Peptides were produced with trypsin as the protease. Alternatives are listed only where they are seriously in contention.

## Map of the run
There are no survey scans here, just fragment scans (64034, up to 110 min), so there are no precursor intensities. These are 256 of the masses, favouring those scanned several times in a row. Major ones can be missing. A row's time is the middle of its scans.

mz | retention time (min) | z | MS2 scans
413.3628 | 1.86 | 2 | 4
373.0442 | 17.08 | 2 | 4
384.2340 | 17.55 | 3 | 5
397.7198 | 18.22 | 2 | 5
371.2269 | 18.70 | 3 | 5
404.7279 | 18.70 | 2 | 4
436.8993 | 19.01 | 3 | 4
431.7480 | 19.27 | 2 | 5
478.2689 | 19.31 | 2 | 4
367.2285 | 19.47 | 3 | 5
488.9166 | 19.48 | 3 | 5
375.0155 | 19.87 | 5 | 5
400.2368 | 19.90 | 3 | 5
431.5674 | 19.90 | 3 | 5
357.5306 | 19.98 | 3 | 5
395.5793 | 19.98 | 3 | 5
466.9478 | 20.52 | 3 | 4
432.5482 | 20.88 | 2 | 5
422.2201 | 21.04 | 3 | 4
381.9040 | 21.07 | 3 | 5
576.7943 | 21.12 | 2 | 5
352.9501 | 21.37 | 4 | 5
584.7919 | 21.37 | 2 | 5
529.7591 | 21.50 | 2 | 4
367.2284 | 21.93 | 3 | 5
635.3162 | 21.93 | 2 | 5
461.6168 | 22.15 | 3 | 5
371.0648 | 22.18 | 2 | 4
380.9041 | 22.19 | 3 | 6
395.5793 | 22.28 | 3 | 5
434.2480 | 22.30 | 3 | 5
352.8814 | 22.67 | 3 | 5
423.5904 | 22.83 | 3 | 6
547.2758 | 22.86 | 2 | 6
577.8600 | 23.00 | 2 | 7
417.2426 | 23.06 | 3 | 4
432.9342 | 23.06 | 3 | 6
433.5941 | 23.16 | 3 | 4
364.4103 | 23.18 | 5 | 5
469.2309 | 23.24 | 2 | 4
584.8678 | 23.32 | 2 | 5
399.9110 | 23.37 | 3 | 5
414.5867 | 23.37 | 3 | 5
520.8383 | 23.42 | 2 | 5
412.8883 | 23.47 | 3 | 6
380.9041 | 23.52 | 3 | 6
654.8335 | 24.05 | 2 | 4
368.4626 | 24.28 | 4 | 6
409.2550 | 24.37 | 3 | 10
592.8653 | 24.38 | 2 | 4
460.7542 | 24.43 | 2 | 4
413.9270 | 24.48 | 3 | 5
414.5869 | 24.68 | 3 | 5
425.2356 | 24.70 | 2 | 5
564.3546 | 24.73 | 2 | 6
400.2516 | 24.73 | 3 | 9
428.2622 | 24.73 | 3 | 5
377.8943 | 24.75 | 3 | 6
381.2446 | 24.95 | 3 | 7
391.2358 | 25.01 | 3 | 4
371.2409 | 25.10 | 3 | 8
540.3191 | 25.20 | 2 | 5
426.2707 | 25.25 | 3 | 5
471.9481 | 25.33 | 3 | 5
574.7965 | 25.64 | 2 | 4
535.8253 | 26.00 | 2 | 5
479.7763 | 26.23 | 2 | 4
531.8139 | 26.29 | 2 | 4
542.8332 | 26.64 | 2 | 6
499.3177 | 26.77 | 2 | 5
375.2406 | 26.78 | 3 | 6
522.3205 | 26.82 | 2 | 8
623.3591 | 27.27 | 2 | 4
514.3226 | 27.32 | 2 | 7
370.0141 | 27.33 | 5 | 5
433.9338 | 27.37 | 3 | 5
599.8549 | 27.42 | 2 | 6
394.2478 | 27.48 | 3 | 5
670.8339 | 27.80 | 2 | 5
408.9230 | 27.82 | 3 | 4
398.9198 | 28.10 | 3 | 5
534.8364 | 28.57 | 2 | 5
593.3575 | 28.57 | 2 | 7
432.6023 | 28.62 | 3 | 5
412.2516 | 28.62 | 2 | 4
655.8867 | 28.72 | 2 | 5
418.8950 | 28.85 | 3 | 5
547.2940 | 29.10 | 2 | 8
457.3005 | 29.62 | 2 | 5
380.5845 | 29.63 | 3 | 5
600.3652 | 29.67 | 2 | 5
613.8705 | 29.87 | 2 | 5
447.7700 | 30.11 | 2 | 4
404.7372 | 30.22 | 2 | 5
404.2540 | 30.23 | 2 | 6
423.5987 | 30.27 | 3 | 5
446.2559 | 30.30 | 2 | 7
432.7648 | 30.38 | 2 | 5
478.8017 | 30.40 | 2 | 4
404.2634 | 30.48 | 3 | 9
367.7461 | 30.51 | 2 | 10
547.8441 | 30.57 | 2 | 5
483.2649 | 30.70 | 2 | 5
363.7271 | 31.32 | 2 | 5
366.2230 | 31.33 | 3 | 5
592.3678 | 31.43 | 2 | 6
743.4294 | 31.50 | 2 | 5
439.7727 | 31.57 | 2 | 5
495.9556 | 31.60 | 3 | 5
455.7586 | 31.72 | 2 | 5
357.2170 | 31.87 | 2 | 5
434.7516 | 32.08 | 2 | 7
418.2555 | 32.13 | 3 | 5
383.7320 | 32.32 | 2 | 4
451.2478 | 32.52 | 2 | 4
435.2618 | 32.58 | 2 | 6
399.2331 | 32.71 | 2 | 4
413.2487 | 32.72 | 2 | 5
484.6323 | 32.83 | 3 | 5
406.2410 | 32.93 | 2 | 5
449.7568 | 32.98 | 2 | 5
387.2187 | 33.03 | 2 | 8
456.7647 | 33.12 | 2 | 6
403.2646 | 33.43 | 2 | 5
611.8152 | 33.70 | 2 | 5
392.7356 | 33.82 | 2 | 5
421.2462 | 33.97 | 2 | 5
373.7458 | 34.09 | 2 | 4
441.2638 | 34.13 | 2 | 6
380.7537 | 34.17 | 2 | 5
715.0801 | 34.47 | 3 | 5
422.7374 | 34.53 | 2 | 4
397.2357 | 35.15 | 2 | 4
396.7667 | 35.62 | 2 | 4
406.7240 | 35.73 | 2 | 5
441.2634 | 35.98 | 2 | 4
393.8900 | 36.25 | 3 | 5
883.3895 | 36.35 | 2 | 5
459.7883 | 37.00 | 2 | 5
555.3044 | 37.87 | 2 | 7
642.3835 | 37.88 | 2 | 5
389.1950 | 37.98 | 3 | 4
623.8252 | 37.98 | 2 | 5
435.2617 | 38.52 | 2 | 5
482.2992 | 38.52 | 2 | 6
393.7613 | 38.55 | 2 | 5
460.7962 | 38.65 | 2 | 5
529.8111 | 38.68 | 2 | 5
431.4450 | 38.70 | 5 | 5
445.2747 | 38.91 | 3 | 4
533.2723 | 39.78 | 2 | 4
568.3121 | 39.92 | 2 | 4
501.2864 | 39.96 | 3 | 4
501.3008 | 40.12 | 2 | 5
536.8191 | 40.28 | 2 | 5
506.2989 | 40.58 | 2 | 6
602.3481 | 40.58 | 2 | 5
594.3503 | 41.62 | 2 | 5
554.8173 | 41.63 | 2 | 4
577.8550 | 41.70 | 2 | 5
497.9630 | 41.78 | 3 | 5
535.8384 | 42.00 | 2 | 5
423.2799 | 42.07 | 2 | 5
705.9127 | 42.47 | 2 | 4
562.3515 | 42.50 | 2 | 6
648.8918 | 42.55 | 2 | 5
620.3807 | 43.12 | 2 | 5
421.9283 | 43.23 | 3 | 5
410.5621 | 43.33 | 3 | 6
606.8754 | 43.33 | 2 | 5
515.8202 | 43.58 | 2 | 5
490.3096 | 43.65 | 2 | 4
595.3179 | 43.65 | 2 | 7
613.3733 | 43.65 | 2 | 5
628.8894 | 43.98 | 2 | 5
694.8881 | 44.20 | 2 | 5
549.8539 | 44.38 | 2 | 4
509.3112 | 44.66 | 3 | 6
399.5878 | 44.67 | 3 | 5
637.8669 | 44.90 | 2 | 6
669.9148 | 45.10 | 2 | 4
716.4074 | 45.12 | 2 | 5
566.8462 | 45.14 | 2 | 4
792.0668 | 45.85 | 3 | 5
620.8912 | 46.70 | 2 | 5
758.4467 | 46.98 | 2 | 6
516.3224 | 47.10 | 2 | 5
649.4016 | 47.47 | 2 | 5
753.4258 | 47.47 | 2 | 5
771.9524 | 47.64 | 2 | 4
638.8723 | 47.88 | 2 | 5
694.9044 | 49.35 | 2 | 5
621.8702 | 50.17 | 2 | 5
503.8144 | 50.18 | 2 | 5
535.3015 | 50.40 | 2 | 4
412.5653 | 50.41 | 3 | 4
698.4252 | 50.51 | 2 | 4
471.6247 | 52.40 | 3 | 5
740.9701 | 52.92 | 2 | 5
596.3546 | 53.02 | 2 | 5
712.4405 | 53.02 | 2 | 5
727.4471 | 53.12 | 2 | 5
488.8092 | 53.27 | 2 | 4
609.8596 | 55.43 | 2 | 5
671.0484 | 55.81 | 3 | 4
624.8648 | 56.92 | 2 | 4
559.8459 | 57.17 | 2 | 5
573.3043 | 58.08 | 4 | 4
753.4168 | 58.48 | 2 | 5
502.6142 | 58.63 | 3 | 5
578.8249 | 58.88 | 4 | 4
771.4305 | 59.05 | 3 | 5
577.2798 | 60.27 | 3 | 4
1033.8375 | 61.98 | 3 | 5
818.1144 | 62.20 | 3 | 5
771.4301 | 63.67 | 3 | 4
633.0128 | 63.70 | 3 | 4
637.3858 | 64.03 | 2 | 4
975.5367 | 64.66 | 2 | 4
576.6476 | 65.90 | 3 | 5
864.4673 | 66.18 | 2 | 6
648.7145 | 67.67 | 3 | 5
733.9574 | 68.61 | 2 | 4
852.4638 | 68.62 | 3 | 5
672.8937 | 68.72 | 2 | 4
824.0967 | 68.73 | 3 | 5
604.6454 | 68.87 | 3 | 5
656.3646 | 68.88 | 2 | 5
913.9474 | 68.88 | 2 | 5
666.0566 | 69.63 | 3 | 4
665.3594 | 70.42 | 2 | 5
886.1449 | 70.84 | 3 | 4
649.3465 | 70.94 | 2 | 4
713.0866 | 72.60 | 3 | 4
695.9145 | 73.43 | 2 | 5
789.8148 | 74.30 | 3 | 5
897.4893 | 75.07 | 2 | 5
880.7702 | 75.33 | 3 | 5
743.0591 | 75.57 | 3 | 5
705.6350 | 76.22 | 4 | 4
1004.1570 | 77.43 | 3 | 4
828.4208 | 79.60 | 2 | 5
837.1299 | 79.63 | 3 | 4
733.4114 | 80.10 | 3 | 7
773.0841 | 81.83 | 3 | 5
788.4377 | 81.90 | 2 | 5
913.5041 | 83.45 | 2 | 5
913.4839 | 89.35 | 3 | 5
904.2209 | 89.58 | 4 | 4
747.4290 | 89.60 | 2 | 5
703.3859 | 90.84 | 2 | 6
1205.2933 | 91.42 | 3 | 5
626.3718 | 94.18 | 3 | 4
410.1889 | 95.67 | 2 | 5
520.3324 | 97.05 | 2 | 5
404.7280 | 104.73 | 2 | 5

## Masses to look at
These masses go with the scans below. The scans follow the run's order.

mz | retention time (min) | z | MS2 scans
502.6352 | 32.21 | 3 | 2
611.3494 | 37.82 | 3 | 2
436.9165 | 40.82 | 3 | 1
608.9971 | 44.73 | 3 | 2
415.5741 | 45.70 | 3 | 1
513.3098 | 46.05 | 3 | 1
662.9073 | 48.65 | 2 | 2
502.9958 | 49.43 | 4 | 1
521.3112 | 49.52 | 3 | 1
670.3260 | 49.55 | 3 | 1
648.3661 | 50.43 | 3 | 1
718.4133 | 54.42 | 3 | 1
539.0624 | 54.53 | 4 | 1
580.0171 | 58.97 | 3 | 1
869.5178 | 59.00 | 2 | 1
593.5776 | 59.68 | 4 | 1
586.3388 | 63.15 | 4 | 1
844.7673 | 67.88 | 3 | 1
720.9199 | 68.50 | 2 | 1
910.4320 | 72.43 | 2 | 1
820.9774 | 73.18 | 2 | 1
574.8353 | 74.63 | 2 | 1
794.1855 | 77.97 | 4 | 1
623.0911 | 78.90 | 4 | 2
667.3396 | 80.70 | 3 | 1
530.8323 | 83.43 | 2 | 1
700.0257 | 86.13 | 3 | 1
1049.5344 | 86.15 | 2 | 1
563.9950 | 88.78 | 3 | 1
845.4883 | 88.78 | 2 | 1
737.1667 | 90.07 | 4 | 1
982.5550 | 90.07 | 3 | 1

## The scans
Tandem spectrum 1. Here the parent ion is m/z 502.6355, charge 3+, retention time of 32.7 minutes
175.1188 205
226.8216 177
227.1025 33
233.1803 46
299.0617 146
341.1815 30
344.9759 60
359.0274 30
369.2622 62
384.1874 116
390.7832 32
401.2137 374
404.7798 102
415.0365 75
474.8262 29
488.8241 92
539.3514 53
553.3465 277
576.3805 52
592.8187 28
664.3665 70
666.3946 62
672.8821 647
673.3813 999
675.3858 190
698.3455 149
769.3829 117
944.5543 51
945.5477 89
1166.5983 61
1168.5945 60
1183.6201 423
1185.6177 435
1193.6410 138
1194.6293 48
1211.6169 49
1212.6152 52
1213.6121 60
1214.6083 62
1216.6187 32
Leading candidate: [+304.2071]-K[+304.2071]APAEPQ[+0.9840]R (prob. 0.98)
Ion assignments:
175.12  y1
401.21  y3
698.35  y6
769.38  y7
369.26  b1++
404.78  b2++
488.82  b4++
553.35  b5++
666.39  b7++
384.19  y3-NH3

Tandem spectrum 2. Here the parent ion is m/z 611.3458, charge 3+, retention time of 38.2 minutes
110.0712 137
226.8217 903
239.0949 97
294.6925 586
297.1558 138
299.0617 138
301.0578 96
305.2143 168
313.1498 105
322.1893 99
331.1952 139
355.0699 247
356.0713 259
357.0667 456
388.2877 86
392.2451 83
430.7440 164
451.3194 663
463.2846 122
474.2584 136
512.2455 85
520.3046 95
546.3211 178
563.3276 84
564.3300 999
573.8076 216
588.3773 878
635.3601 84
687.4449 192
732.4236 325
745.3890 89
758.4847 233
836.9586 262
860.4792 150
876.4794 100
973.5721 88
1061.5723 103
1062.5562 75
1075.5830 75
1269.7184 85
Leading candidate: not identified

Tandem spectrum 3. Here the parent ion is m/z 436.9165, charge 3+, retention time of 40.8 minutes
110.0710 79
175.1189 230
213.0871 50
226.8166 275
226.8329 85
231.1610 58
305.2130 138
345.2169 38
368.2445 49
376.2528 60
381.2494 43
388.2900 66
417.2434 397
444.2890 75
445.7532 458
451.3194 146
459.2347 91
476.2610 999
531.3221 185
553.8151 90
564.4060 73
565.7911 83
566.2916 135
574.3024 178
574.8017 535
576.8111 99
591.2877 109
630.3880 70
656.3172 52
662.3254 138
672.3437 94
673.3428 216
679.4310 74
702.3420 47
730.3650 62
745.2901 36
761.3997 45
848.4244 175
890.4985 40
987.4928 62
Leading candidate: [+304.2071]-RSVADGPFR (prob. 0.99)
Ion assignments:
175.12  y1
476.26  y4
591.29  y5
662.33  y6
761.40  y7
848.42  y8
231.16  b1++
417.24  b5++
890.50  b6
445.75  b6++
459.23  y4-NH3
531.32  b2-NH3
630.39  b3-NH3
305.21  tag ion

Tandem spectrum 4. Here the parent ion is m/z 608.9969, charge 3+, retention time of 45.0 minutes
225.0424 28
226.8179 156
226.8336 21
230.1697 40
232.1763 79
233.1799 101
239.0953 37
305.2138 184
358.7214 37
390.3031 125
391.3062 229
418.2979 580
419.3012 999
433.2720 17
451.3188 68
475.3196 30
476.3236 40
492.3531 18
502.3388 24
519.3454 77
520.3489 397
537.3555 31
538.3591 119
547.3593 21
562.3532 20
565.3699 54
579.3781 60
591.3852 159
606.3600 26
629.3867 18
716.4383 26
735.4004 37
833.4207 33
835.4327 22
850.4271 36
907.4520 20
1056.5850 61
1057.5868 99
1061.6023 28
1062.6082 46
Leading candidate: [+304.2071]-IGMEN[+0.9840]GTTHQK[+304.2071] (prob. 0.99)
Ion assignments:
451.32  y1
579.38  y2
716.44  y3
358.72  y3++
418.30  b1
475.32  b2
606.36  b3
735.40  b4
850.43  b5
907.45  b6
562.35  y2-NH3
390.30  a1
305.21  tag ion

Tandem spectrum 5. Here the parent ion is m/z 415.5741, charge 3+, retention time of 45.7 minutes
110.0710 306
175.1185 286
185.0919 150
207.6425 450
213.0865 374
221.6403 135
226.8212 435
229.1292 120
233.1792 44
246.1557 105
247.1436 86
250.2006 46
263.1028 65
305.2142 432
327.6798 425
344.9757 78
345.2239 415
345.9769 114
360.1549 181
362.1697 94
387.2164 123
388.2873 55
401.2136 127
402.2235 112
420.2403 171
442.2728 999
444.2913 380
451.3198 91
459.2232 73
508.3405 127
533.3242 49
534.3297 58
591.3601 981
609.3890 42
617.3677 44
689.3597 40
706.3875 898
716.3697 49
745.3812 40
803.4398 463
Leading candidate: [+304.2071]-HPDFVVAR (prob. 0.99)
Ion assignments:
175.12  y1
246.16  y2
345.22  y3
444.29  y4
591.36  y5
706.39  y6
803.44  y7
402.22  y7++
442.27  b1
221.64  b1++
327.68  b3++
401.21  b4++
229.13  y2-NH3
689.36  y6-NH3
185.09  internal PD-CO
213.09  internal PD
247.14  internal FV
263.10  internal DF
360.15  internal PDF
362.17  internal DFV
459.22  internal PDFV
110.07  imm H
305.21  tag ion

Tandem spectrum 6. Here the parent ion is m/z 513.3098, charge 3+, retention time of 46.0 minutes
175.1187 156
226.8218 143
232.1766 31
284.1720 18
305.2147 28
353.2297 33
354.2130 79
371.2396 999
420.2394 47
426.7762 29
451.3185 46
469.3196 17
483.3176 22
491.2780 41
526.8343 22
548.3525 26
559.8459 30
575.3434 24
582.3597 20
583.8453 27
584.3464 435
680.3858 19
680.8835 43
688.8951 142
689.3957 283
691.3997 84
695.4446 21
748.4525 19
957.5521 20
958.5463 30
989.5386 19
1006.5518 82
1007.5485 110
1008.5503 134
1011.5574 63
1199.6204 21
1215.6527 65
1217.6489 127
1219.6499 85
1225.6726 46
Leading candidate: [+304.2071]-DK[+304.2071]LSN[+0.9840]PVR (prob. 0.99)
Ion assignments:
175.12  y1
371.24  y3
559.85  y7++
420.24  b1
426.78  b2++
483.32  b3++
526.83  b4++
584.35  b5++
353.23  y3-H2O
354.21  y3-NH3
575.34  b5-H2O++
748.45  internal K[+304.2071]LSN[+0.9840]
305.21  tag ion

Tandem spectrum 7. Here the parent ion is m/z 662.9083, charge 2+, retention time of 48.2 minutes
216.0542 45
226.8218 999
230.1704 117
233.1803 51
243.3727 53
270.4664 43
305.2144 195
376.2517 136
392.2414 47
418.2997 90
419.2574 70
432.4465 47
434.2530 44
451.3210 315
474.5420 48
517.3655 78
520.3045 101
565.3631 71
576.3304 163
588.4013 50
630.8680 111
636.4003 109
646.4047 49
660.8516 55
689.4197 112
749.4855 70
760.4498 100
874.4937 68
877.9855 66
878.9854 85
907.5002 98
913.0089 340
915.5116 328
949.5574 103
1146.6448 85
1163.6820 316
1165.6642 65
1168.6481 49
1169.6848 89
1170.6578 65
Leading candidate: [+304.2071]-AAELANK[+304.2071] (prob. 0.80); alternatively something else (prob. 0.20)
Ion assignments:
451.32  y1
565.36  y2
636.40  y3
749.49  y4
949.56  y6
376.25  b1
576.33  b3
689.42  b4
760.45  b5
874.49  b6
305.21  tag ion

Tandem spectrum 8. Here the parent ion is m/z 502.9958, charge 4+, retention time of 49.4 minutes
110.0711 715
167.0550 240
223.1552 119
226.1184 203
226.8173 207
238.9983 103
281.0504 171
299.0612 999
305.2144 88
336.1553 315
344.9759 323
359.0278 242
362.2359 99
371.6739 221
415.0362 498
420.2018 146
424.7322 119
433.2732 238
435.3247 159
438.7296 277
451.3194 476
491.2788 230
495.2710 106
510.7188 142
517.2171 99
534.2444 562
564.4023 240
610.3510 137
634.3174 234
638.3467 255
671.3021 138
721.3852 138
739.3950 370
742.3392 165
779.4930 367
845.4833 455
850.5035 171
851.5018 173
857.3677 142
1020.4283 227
Leading candidate: [+304.2071]-EGFTHIYDAHNNMR (prob. 0.98)
Ion assignments:
420.20  y3
534.24  y4
671.30  y5
336.16  y5++
742.34  y6
371.67  y6++
857.37  y7
1020.43  y8
510.72  y8++
491.28  b2
638.35  b3
739.40  b4
438.73  b5++
495.27  b6++
634.32  b8++
517.22  y4-NH3
721.39  b4-H2O
610.35  a3
110.07  imm H
305.21  tag ion

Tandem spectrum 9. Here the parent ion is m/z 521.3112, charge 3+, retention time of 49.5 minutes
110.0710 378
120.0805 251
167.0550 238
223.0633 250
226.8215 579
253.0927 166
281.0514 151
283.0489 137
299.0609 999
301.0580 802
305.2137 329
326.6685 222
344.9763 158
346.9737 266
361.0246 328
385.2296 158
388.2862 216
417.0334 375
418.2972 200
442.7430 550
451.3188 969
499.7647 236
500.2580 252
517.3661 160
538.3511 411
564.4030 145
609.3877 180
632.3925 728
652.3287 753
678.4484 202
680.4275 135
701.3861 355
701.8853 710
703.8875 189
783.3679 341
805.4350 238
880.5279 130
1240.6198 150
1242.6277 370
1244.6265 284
Leading candidate: [+304.2071]-LVDHDNIK[+304.2071] (prob. 0.99)
Ion assignments:
451.32  y1
564.40  y2
678.45  y3
418.30  b1
517.37  b2
632.39  b3
385.23  b4++
442.74  b5++
499.76  b6++
110.07  imm H
305.21  tag ion

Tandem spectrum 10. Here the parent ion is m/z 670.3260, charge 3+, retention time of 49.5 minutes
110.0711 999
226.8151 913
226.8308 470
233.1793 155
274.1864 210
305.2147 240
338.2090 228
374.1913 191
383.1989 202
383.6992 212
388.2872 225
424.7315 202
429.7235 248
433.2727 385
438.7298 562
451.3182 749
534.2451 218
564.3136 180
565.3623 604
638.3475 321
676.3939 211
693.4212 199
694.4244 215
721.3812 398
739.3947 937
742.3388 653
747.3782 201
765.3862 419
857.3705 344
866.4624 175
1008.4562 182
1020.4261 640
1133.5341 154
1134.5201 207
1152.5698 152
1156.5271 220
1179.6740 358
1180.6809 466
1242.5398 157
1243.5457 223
The same neutral mass as scan 8, at another charge and at about the same time. Shared peaks include that scan's b3, b4, b5++, y4, y6, y7 and y8.
Leading candidate: [+304.2071]-EGFTHIYDAHNNMR (prob. 0.99)
Ion assignments:
534.25  y4
742.34  y6
857.37  y7
1020.43  y8
638.35  b3
739.39  b4
438.73  b5++
721.38  b4-H2O
429.72  b5-H2O++
110.07  imm H
305.21  tag ion

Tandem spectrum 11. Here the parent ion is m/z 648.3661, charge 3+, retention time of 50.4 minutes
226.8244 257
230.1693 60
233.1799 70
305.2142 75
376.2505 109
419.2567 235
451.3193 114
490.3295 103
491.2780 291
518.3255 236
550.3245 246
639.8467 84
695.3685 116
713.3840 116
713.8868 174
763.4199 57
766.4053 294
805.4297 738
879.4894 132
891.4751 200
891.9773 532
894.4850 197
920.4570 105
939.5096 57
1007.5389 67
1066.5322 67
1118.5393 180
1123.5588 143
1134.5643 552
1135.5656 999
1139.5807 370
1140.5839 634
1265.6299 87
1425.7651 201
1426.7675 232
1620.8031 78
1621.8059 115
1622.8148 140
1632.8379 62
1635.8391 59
Leading candidate: [+304.2071]-NVPGGDYTIRDK[+304.2071] (prob. 0.90)
Ion assignments:
451.32  y1
550.32  y6++
1425.77  y10
713.38  y10++
419.26  b1
518.33  b2
490.33  a2
305.21  tag ion
713.89  y10++ iso1
1426.77  y10 iso1
Likely also present: [+304.2071]-ADFGAIQNR [z=2] - b2 491.28, b4 695.37, b5 766.41, y7 805.43, b6 879.49, y8 920.46

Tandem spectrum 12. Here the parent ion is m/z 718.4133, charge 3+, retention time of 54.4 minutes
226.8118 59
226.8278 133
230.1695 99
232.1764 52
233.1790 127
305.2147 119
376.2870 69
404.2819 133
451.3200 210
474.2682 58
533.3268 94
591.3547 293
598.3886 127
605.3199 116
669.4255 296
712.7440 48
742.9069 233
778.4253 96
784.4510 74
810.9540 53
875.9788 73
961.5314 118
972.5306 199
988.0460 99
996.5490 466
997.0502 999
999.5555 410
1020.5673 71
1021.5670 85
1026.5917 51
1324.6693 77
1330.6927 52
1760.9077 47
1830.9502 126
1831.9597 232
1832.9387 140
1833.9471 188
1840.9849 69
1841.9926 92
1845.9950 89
Leading candidate: [+304.2071]-VEK[+304.2071]TDSTDAFK[+304.2071] (prob. 0.99)
Ion assignments:
451.32  y1
598.39  y2
669.43  y3
784.45  y4
972.53  y6
810.95  y9++
404.28  b1
533.33  b2
591.35  b5++
742.91  b8++
778.43  b9++
376.29  a1
712.74  prec-NH3+++
305.21  tag ion

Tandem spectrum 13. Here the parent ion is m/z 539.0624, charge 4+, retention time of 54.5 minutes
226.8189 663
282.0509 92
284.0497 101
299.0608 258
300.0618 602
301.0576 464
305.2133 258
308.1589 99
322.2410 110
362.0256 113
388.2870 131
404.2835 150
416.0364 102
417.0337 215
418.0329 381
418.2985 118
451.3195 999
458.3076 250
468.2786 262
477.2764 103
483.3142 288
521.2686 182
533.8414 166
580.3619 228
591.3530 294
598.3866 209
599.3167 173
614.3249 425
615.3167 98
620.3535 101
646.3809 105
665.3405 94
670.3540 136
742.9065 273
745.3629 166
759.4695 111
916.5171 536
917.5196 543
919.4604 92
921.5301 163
The same neutral mass as scan 12, at another charge and at about the same time. The peaks in common include that scan's b1, b5++, b8++, y1 and y2.
Leading candidate: [+304.2071]-VEK[+304.2071]TDSTDAFK[+304.2071] (prob. 0.99)
Ion assignments:
451.32  y1
598.39  y2
404.28  b1
483.31  b3++
533.84  b4++
591.35  b5++
742.91  b8++
305.21  tag ion

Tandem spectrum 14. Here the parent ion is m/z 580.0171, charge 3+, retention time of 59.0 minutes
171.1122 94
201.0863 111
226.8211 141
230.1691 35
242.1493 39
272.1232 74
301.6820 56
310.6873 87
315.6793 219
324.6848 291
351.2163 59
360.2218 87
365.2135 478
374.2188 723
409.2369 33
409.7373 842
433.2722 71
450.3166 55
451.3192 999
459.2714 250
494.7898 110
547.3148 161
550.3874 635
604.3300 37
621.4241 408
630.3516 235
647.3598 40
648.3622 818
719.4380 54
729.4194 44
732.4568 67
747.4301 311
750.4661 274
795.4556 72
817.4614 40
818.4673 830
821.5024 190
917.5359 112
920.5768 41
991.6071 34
Leading candidate: [+304.2071]-GANTVAVAEAVK[+304.2071] (prob. 0.99)
Ion assignments:
451.32  y1
550.39  y2
621.42  y3
750.47  y4
821.50  y5
920.58  y6
991.61  y7
433.27  b2
547.31  b3
648.36  b4
747.43  b5
818.47  b6
917.54  b7
732.46  y4-H2O
630.35  b4-H2O
729.42  b5-H2O
719.44  a5
171.11  internal VA
201.09  internal AE
242.15  internal AVA
272.12  internal AEA

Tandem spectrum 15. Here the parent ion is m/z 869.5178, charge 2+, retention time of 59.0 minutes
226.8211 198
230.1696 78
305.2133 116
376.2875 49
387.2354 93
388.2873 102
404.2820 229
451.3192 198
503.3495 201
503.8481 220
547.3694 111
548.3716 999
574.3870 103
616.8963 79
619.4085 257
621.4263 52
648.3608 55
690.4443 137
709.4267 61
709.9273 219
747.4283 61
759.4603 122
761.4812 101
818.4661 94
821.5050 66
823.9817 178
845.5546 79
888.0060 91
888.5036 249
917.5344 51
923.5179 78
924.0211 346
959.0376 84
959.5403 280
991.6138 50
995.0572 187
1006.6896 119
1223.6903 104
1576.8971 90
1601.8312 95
The same neutral mass as scan 14, in a different charge state and at about the same time. The peaks in common include that scan's b4, b5, b6, b7, y1, y3, y5 and y7.
Leading candidate: [+304.2071]-GANTVAVAEAVK[+304.2071] (prob. 0.90)
Ion assignments:
451.32  y1
621.43  y3
821.51  y5
991.61  y7
648.36  b4
747.43  b5
818.47  b6
917.53  b7
305.21  tag ion
Likely also present: [+304.2071]-VVAK[+304.2071]PEGEVEEAAAAPK[+304.2071] [z=3] - b2 503.35, y2 548.37, b3 574.39, y3 619.41, y4 690.44, y5 761.48, b4 1006.69, y13 1601.83

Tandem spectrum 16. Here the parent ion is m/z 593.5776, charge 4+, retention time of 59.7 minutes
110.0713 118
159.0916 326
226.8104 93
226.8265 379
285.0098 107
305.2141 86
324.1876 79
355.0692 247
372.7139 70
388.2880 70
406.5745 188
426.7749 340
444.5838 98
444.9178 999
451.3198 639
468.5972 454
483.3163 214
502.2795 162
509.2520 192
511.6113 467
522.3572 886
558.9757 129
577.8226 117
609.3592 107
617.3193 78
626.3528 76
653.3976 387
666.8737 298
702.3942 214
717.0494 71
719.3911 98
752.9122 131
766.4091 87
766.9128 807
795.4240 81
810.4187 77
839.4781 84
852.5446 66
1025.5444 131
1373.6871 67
Leading candidate: [+304.2071]-K[+304.2071]DLHDDAEWMAK[+304.2071] (prob. 0.99)
Ion assignments:
451.32  y1
522.36  y2
653.40  y3
839.48  y4
852.54  b2
426.77  b2++
483.32  b3++
609.36  b5++
406.57  b5+++
666.87  b6++
444.92  b6+++
702.39  b7++
468.60  b7+++
766.91  b8++
511.61  b8+++
617.32  b10+++
110.07  imm H
159.09  imm W
305.21  tag ion

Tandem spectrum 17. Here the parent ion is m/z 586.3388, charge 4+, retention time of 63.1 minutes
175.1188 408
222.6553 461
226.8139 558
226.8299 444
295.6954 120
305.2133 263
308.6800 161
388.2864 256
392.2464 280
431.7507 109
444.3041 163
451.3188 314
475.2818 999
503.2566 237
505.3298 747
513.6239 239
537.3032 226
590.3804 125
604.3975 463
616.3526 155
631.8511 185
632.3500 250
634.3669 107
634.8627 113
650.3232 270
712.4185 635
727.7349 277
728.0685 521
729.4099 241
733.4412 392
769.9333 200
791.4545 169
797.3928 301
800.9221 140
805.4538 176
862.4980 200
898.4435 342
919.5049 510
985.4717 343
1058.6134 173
Leading candidate: [+304.2071]-SIVEAN[+0.9840]FK[+304.2071]VEGDLRR (prob. 0.99)
Ion assignments:
175.12  y1
444.30  y3
222.66  y3++
616.35  y5
308.68  y5++
712.42  y9++
475.28  y9+++
769.93  y10++
513.62  y10+++
805.45  y11++
537.30  y11+++
392.25  b1
505.33  b2
604.40  b3
733.44  b4
919.50  b6
305.21  tag ion

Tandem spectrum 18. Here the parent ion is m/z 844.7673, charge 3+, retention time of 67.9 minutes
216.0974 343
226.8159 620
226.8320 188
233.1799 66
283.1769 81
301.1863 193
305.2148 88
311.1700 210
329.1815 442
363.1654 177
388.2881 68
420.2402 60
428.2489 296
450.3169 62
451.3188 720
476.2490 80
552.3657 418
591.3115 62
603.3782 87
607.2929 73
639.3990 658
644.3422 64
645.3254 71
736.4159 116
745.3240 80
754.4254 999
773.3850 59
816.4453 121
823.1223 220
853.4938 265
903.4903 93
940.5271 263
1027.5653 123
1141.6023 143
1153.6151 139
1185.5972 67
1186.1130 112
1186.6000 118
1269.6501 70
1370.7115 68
Leading candidate: NTLVYAQLMQTQNSSVDSTK[+304.2071] (prob. 0.99)
Ion assignments:
451.32  y1
552.37  y2
639.40  y3
754.43  y4
853.49  y5
940.53  y6
1027.57  y7
1141.60  y8
1269.65  y9
1370.71  y10
216.10  b2
329.18  b3
428.25  b4
591.31  b5
903.49  b8
736.42  y4-H2O
311.17  b3-H2O
644.34  b6-H2O
645.33  b6-NH3
773.39  b7-NH3
301.19  a3
363.17  internal YAQ
476.25  internal YAQL
305.21  tag ion

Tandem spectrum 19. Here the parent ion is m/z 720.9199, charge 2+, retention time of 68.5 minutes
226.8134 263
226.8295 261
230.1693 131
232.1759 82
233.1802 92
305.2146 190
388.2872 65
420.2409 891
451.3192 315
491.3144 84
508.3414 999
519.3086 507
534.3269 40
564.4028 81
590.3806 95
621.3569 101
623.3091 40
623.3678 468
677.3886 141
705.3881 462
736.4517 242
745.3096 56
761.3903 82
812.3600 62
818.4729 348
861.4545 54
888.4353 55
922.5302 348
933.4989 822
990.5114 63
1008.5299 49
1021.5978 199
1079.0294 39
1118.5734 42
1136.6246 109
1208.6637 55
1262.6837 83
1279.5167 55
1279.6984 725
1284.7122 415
Leading candidate: [+304.2071]-DVWLDGK[+304.2071] (prob. 0.99)
Ion assignments:
451.32  y1
508.34  y2
623.37  y3
736.45  y4
922.53  y5
1021.60  y6
420.24  b1
519.31  b2
705.39  b3
818.47  b4
933.50  b5
990.51  b6
491.31  a2
677.39  a3
305.21  tag ion

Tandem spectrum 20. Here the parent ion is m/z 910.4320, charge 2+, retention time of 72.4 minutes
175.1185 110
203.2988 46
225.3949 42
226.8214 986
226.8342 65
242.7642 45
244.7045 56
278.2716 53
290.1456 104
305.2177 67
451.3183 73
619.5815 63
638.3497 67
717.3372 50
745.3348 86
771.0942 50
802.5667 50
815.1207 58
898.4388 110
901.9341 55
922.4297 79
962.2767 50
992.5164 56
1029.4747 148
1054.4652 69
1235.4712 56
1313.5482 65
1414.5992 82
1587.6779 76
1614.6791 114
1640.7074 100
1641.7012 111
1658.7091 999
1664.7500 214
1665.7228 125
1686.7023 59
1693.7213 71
Leading candidate: [+304.2071]-TTMMEMVTATEDR (prob. 0.99)
Ion assignments:
175.12  y1
290.15  y2
922.43  y8
1313.55  y11
1414.60  y12
638.35  b3
898.44  b5
1029.47  b6

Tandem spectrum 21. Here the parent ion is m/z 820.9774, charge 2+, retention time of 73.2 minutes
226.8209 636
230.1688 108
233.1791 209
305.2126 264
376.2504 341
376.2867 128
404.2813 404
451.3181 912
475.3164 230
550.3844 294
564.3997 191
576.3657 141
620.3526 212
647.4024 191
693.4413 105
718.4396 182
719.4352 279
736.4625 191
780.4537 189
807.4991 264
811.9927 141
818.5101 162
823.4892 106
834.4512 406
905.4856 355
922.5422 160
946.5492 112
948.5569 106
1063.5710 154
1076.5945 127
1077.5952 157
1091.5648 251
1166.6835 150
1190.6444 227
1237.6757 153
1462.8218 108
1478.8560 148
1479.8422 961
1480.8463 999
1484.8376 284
Leading candidate: [+304.2071]-VSEVDEAK[+304.2071]R (prob. 0.95)
Ion assignments:
807.50  y4
922.54  y5
1237.68  y8
404.28  b1
620.35  b3
719.44  b4
834.45  b5
905.49  y5-NH3
376.29  a1
305.21  tag ion
Likely also present: [+304.2071]-AVTAAVEELK[+304.2071] [z=2] - y1 451.32, b2 475.32, y2 564.40, b3 576.37, b4 647.40, y3 693.44, b5 718.44, b7 946.55

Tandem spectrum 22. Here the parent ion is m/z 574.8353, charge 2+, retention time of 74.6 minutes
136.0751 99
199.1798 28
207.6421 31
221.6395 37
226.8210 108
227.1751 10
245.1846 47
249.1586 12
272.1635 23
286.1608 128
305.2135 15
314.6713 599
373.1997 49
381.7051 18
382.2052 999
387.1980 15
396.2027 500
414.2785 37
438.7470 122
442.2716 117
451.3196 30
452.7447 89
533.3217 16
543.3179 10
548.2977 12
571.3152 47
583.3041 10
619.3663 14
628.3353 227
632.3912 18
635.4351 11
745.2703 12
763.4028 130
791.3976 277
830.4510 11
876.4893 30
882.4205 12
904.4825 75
Leading candidate: [+304.2071]-HEGYLLL (prob. 0.95)
Ion assignments:
245.18  y2
442.27  b1
571.32  b2
628.34  b3
791.40  b4
396.20  b4++
904.48  b5
452.74  b5++
227.18  y2-H2O
387.20  b4-H2O++
414.28  a1
543.32  a2
763.40  a4
876.49  a5
136.08  imm Y
305.21  tag ion

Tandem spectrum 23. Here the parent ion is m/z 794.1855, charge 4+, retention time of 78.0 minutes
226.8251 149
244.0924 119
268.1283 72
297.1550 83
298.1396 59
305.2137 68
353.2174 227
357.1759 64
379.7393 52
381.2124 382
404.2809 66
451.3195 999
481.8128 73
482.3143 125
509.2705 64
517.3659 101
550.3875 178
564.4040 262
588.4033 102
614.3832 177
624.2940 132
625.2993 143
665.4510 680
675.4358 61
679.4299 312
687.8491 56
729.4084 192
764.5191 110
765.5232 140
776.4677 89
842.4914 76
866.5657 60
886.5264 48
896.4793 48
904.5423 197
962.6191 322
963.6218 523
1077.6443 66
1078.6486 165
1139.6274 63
Leading candidate: [+304.2071]-VIASTQPAQTTVYLEQPEAIDYK[+304.2071] (prob. 0.90)
Ion assignments:
451.32  y1
614.38  y2
729.41  y3
842.49  y4
1139.63  y7
404.28  b1
517.37  b2
588.40  b3
675.44  b4
904.54  b6
886.53  b6-H2O
297.16  internal QPA
298.14  internal PEA
305.21  tag ion

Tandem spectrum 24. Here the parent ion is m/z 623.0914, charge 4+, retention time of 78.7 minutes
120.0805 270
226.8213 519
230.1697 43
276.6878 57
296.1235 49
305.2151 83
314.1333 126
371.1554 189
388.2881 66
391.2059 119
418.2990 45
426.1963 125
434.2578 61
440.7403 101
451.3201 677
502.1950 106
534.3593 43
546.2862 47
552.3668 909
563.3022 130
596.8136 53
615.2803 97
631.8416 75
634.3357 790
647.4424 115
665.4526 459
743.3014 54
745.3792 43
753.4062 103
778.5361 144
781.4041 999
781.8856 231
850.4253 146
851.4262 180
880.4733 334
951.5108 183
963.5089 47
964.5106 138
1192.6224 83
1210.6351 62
Leading candidate: [+304.2071]-EEAFVATGTPTDGMILTK[+304.2071] (prob. 0.99)
Ion assignments:
451.32  y1
552.37  y2
276.69  y2++
665.45  y3
778.54  y4
434.26  b1
563.30  b2
634.34  b3
781.40  b4
880.47  b5
951.51  b6
1210.64  b9
534.36  y2-H2O
647.44  y3-H2O
1192.62  b9-H2O
753.41  a4
296.12  internal PTD-H2O
314.13  internal PTD
371.16  internal PTDG
502.20  internal PTDGM
615.28  internal PTDGMI
120.08  imm F
305.22  tag ion

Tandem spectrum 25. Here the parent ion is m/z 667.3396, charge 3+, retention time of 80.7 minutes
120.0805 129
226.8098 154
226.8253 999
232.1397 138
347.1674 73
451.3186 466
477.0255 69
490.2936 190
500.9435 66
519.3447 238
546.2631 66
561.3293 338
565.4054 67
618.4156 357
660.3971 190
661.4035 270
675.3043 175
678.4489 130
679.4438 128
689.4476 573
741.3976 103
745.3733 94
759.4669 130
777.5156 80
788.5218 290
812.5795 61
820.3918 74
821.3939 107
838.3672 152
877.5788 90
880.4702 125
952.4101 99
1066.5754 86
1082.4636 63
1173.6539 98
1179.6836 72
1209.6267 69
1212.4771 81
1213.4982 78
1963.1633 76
Leading candidate: [+304.2071]-TLVAVMENYQ[+0.9840]QADGR (prob. 0.95)
Ion assignments:
232.14  y2
347.17  y3
546.26  y5
675.30  y6
838.37  y7
952.41  y8
1212.48  y10
519.34  b2
618.42  b3
689.45  b4
788.52  b5

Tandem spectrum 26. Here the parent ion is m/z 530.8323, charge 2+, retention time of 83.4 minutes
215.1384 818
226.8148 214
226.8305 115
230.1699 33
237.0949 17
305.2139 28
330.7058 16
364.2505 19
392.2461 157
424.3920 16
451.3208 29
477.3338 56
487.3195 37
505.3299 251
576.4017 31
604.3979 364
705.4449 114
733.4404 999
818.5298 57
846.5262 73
Leading candidate: [+304.2071]-SIVEIPV (prob. 0.75); alternatively something else (prob. 0.25)
Ion assignments:
215.14  y2
392.25  b1
505.33  b2
604.40  b3
733.44  b4
846.53  b5
487.32  b2-H2O
364.25  a1
477.33  a2
576.40  a3
705.44  a4
818.53  a5
305.21  tag ion

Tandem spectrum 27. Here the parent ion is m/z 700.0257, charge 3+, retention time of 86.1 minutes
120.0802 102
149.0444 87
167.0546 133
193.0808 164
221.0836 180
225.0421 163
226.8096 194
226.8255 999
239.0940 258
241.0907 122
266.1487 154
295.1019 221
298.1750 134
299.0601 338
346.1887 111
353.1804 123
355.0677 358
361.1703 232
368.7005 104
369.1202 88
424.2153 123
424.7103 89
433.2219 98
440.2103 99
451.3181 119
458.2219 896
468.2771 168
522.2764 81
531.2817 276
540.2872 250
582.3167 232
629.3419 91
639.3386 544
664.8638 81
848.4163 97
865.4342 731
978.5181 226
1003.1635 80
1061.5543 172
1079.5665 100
Leading candidate: [+304.2071]-YNGPELTLTAFEPPASS (prob. 0.99)
Ion assignments:
193.08  y2
361.17  y4
458.22  y5
468.28  b1
582.32  b2
639.34  b3
865.43  b5
978.52  b6
1079.57  b7
440.21  y5-H2O
1061.55  b7-H2O
266.15  internal PPA
353.18  internal PPAS
120.08  imm F

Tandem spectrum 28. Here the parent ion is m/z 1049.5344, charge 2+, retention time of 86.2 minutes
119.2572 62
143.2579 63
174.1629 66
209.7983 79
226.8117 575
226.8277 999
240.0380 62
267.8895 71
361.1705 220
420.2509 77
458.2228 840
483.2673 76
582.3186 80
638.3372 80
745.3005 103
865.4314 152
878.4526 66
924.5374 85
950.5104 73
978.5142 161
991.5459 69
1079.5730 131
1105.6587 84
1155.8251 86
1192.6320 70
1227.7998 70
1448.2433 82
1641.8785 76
Same neutral mass as scan 27, at another charge and at about the same time. Shared peaks include that scan's b2, b5, b6, b7, y4 and y5.
Leading candidate: [+304.2071]-YNGPELTLTAFEPPASS (prob. 0.90)
Ion assignments:
361.17  y4
458.22  y5
582.32  b2
865.43  b5
978.51  b6
1079.57  b7
1192.63  b8

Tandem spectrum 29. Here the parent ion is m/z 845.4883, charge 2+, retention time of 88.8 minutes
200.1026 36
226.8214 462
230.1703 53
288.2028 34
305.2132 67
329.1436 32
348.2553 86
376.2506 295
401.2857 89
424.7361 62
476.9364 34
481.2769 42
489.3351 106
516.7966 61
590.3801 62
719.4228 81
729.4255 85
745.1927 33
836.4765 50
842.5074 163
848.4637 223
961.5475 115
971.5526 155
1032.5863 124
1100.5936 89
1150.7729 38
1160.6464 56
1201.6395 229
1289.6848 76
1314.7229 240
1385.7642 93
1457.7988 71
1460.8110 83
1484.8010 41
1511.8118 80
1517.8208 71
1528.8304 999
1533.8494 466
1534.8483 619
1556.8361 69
Leading candidate: [+304.2071]-ALTEEIAQELLR (prob. 0.99)
Ion assignments:
288.20  y2
401.29  y3
729.43  y6
842.51  y7
971.55  y8
1100.59  y9
1201.64  y10
1314.72  y11
376.25  b1
489.34  b2
590.38  b3
719.42  b4
848.46  b5
961.55  b6
1032.59  b7
1160.65  b8
1289.68  b9
348.26  a1
836.48  prec-H2O++
200.10  internal AQ
329.14  internal AQE
305.21  tag ion

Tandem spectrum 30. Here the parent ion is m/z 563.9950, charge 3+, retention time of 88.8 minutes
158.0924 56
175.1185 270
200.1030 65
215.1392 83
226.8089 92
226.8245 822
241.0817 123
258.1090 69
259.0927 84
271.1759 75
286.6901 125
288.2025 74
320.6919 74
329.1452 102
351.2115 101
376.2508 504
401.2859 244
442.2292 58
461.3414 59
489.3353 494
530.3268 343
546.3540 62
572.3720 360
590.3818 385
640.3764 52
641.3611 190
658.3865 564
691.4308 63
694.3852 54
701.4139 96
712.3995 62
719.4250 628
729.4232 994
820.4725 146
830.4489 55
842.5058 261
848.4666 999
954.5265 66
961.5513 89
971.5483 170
Same neutral mass as scan 29, at another charge and at about the same time. Shared peaks include scan 29's b4, b5, b6, y2, y3, y6, y7 and y8.
Leading candidate: [+304.2071]-ALTEEIAQELLR (prob. 0.99)
Ion assignments:
175.12  y1
288.20  y2
401.29  y3
530.33  y4
658.39  y5
729.42  y6
842.51  y7
971.55  y8
376.25  b1
489.34  b2
590.38  b3
719.43  b4
848.47  b5
961.55  b6
158.09  y1-NH3
271.18  y2-NH3
640.38  y5-H2O
641.36  y5-NH3
320.69  y5-H2O++
712.40  y6-NH3
954.53  y8-NH3
572.37  b3-H2O
701.41  b4-H2O
830.45  b5-H2O
461.34  a2
691.43  a4
820.47  a5
200.10  internal AQ
215.14  internal LT
241.08  internal EE-H2O
258.11  internal QE
259.09  internal EE
329.15  internal AQE
442.23  internal EIAQ

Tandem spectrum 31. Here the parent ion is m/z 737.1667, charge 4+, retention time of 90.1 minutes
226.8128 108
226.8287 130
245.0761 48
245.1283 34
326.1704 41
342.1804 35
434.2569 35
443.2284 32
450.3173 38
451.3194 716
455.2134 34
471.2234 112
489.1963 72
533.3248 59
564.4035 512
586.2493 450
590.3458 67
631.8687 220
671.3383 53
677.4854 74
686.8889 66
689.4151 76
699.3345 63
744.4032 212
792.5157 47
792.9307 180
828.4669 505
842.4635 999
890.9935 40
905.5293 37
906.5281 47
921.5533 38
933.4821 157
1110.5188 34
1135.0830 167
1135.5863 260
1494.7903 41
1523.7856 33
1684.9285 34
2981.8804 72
Leading candidate: [+304.2071]-EVGVEDLLGRDPVPPFEDLIK[+304.2071] (prob. 0.99)
Ion assignments:
451.32  y1
564.40  y2
677.49  y3
792.52  y4
921.55  y5
631.87  y8++
434.26  b1
533.32  b2
590.35  b3
689.42  b4
933.48  b6
686.89  b10++
744.40  b11++
792.93  b12++
842.46  b13++
890.99  b14++
1135.08  b18++
245.08  internal ED
245.13  internal PF
342.18  internal PPF
471.22  internal PPFE
489.20  internal PFED
586.25  internal PPFED
699.33  internal PPFEDL
1135.59  b18++ iso1

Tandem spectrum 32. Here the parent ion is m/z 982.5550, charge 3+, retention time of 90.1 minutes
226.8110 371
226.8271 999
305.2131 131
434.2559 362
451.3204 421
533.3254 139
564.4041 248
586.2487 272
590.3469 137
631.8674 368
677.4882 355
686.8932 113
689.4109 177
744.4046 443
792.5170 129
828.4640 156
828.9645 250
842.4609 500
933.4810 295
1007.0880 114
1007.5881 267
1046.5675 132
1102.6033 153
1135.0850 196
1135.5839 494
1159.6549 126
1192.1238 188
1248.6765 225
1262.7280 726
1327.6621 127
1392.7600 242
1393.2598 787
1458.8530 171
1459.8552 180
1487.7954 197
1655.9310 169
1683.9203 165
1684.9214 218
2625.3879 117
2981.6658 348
The same neutral mass as scan 31, at another charge and at about the same time. The peaks in common include scan 31's b11++, b13++, b18++, y1, y2, y3, y4 and y8++.
Leading candidate: [+304.2071]-EVGVEDLLGRDPVPPFEDLIK[+304.2071] (prob. 0.99)
Ion assignments:
451.32  y1
564.40  y2
677.49  y3
792.52  y4
1262.73  y8
631.87  y8++
1458.85  y10
1007.09  y15++
434.26  b1
533.33  b2
590.35  b3
689.41  b4
933.48  b6
1046.57  b7
1159.65  b8
686.89  b10++
1487.80  b11
744.40  b11++
1683.92  b13
842.46  b13++
1135.09  b18++
1655.93  a13
586.25  internal PPFED
305.21  tag ion
1007.59  y15++ iso1
1135.58  b18++ iso1
1459.86  y10 iso1
1684.92  b13 iso1

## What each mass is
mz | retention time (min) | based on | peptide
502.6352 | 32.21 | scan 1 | [+304.2071]-K[+304.2071]APAEPQ[+0.9840]R
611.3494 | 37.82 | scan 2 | unlabelled
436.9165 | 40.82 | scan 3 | [+304.2071]-RSVADGPFR
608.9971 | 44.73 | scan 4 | [+304.2071]-IGMEN[+0.9840]GTTHQK[+304.2071]
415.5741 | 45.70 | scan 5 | [+304.2071]-HPDFVVAR
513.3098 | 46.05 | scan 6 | [+304.2071]-DK[+304.2071]LSN[+0.9840]PVR
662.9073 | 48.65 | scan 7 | [+304.2071]-AAELANK[+304.2071] (uncertain)
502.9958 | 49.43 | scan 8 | [+304.2071]-EGFTHIYDAHNNMR
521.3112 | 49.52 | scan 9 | [+304.2071]-LVDHDNIK[+304.2071]
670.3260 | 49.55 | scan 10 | [+304.2071]-EGFTHIYDAHNNMR
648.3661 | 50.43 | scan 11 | [+304.2071]-NVPGGDYTIRDK[+304.2071]
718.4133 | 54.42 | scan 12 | [+304.2071]-VEK[+304.2071]TDSTDAFK[+304.2071]
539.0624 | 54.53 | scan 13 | [+304.2071]-VEK[+304.2071]TDSTDAFK[+304.2071]
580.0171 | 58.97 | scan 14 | [+304.2071]-GANTVAVAEAVK[+304.2071]
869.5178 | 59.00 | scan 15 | [+304.2071]-GANTVAVAEAVK[+304.2071]
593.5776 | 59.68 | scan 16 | [+304.2071]-K[+304.2071]DLHDDAEWMAK[+304.2071]
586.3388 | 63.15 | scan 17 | [+304.2071]-SIVEAN[+0.9840]FK[+304.2071]VEGDLRR
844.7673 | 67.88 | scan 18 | NTLVYAQLMQTQNSSVDSTK[+304.2071]
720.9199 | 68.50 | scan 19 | [+304.2071]-DVWLDGK[+304.2071]
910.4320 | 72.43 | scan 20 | [+304.2071]-TTMMEMVTATEDR
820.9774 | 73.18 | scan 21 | [+304.2071]-VSEVDEAK[+304.2071]R
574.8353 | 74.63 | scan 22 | [+304.2071]-HEGYLLL
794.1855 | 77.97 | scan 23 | [+304.2071]-VIASTQPAQTTVYLEQPEAIDYK[+304.2071]
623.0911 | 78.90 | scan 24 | [+304.2071]-EEAFVATGTPTDGMILTK[+304.2071]
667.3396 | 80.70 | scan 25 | [+304.2071]-TLVAVMENYQ[+0.9840]QADGR
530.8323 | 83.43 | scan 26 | [+304.2071]-SIVEIPV (uncertain)
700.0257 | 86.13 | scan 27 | [+304.2071]-YNGPELTLTAFEPPASS
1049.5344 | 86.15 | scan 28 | [+304.2071]-YNGPELTLTAFEPPASS
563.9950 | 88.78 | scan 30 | [+304.2071]-ALTEEIAQELLR
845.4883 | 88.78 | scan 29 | [+304.2071]-ALTEEIAQELLR
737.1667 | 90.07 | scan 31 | [+304.2071]-EVGVEDLLGRDPVPPFEDLIK[+304.2071]
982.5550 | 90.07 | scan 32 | [+304.2071]-EVGVEDLLGRDPVPPFEDLIK[+304.2071]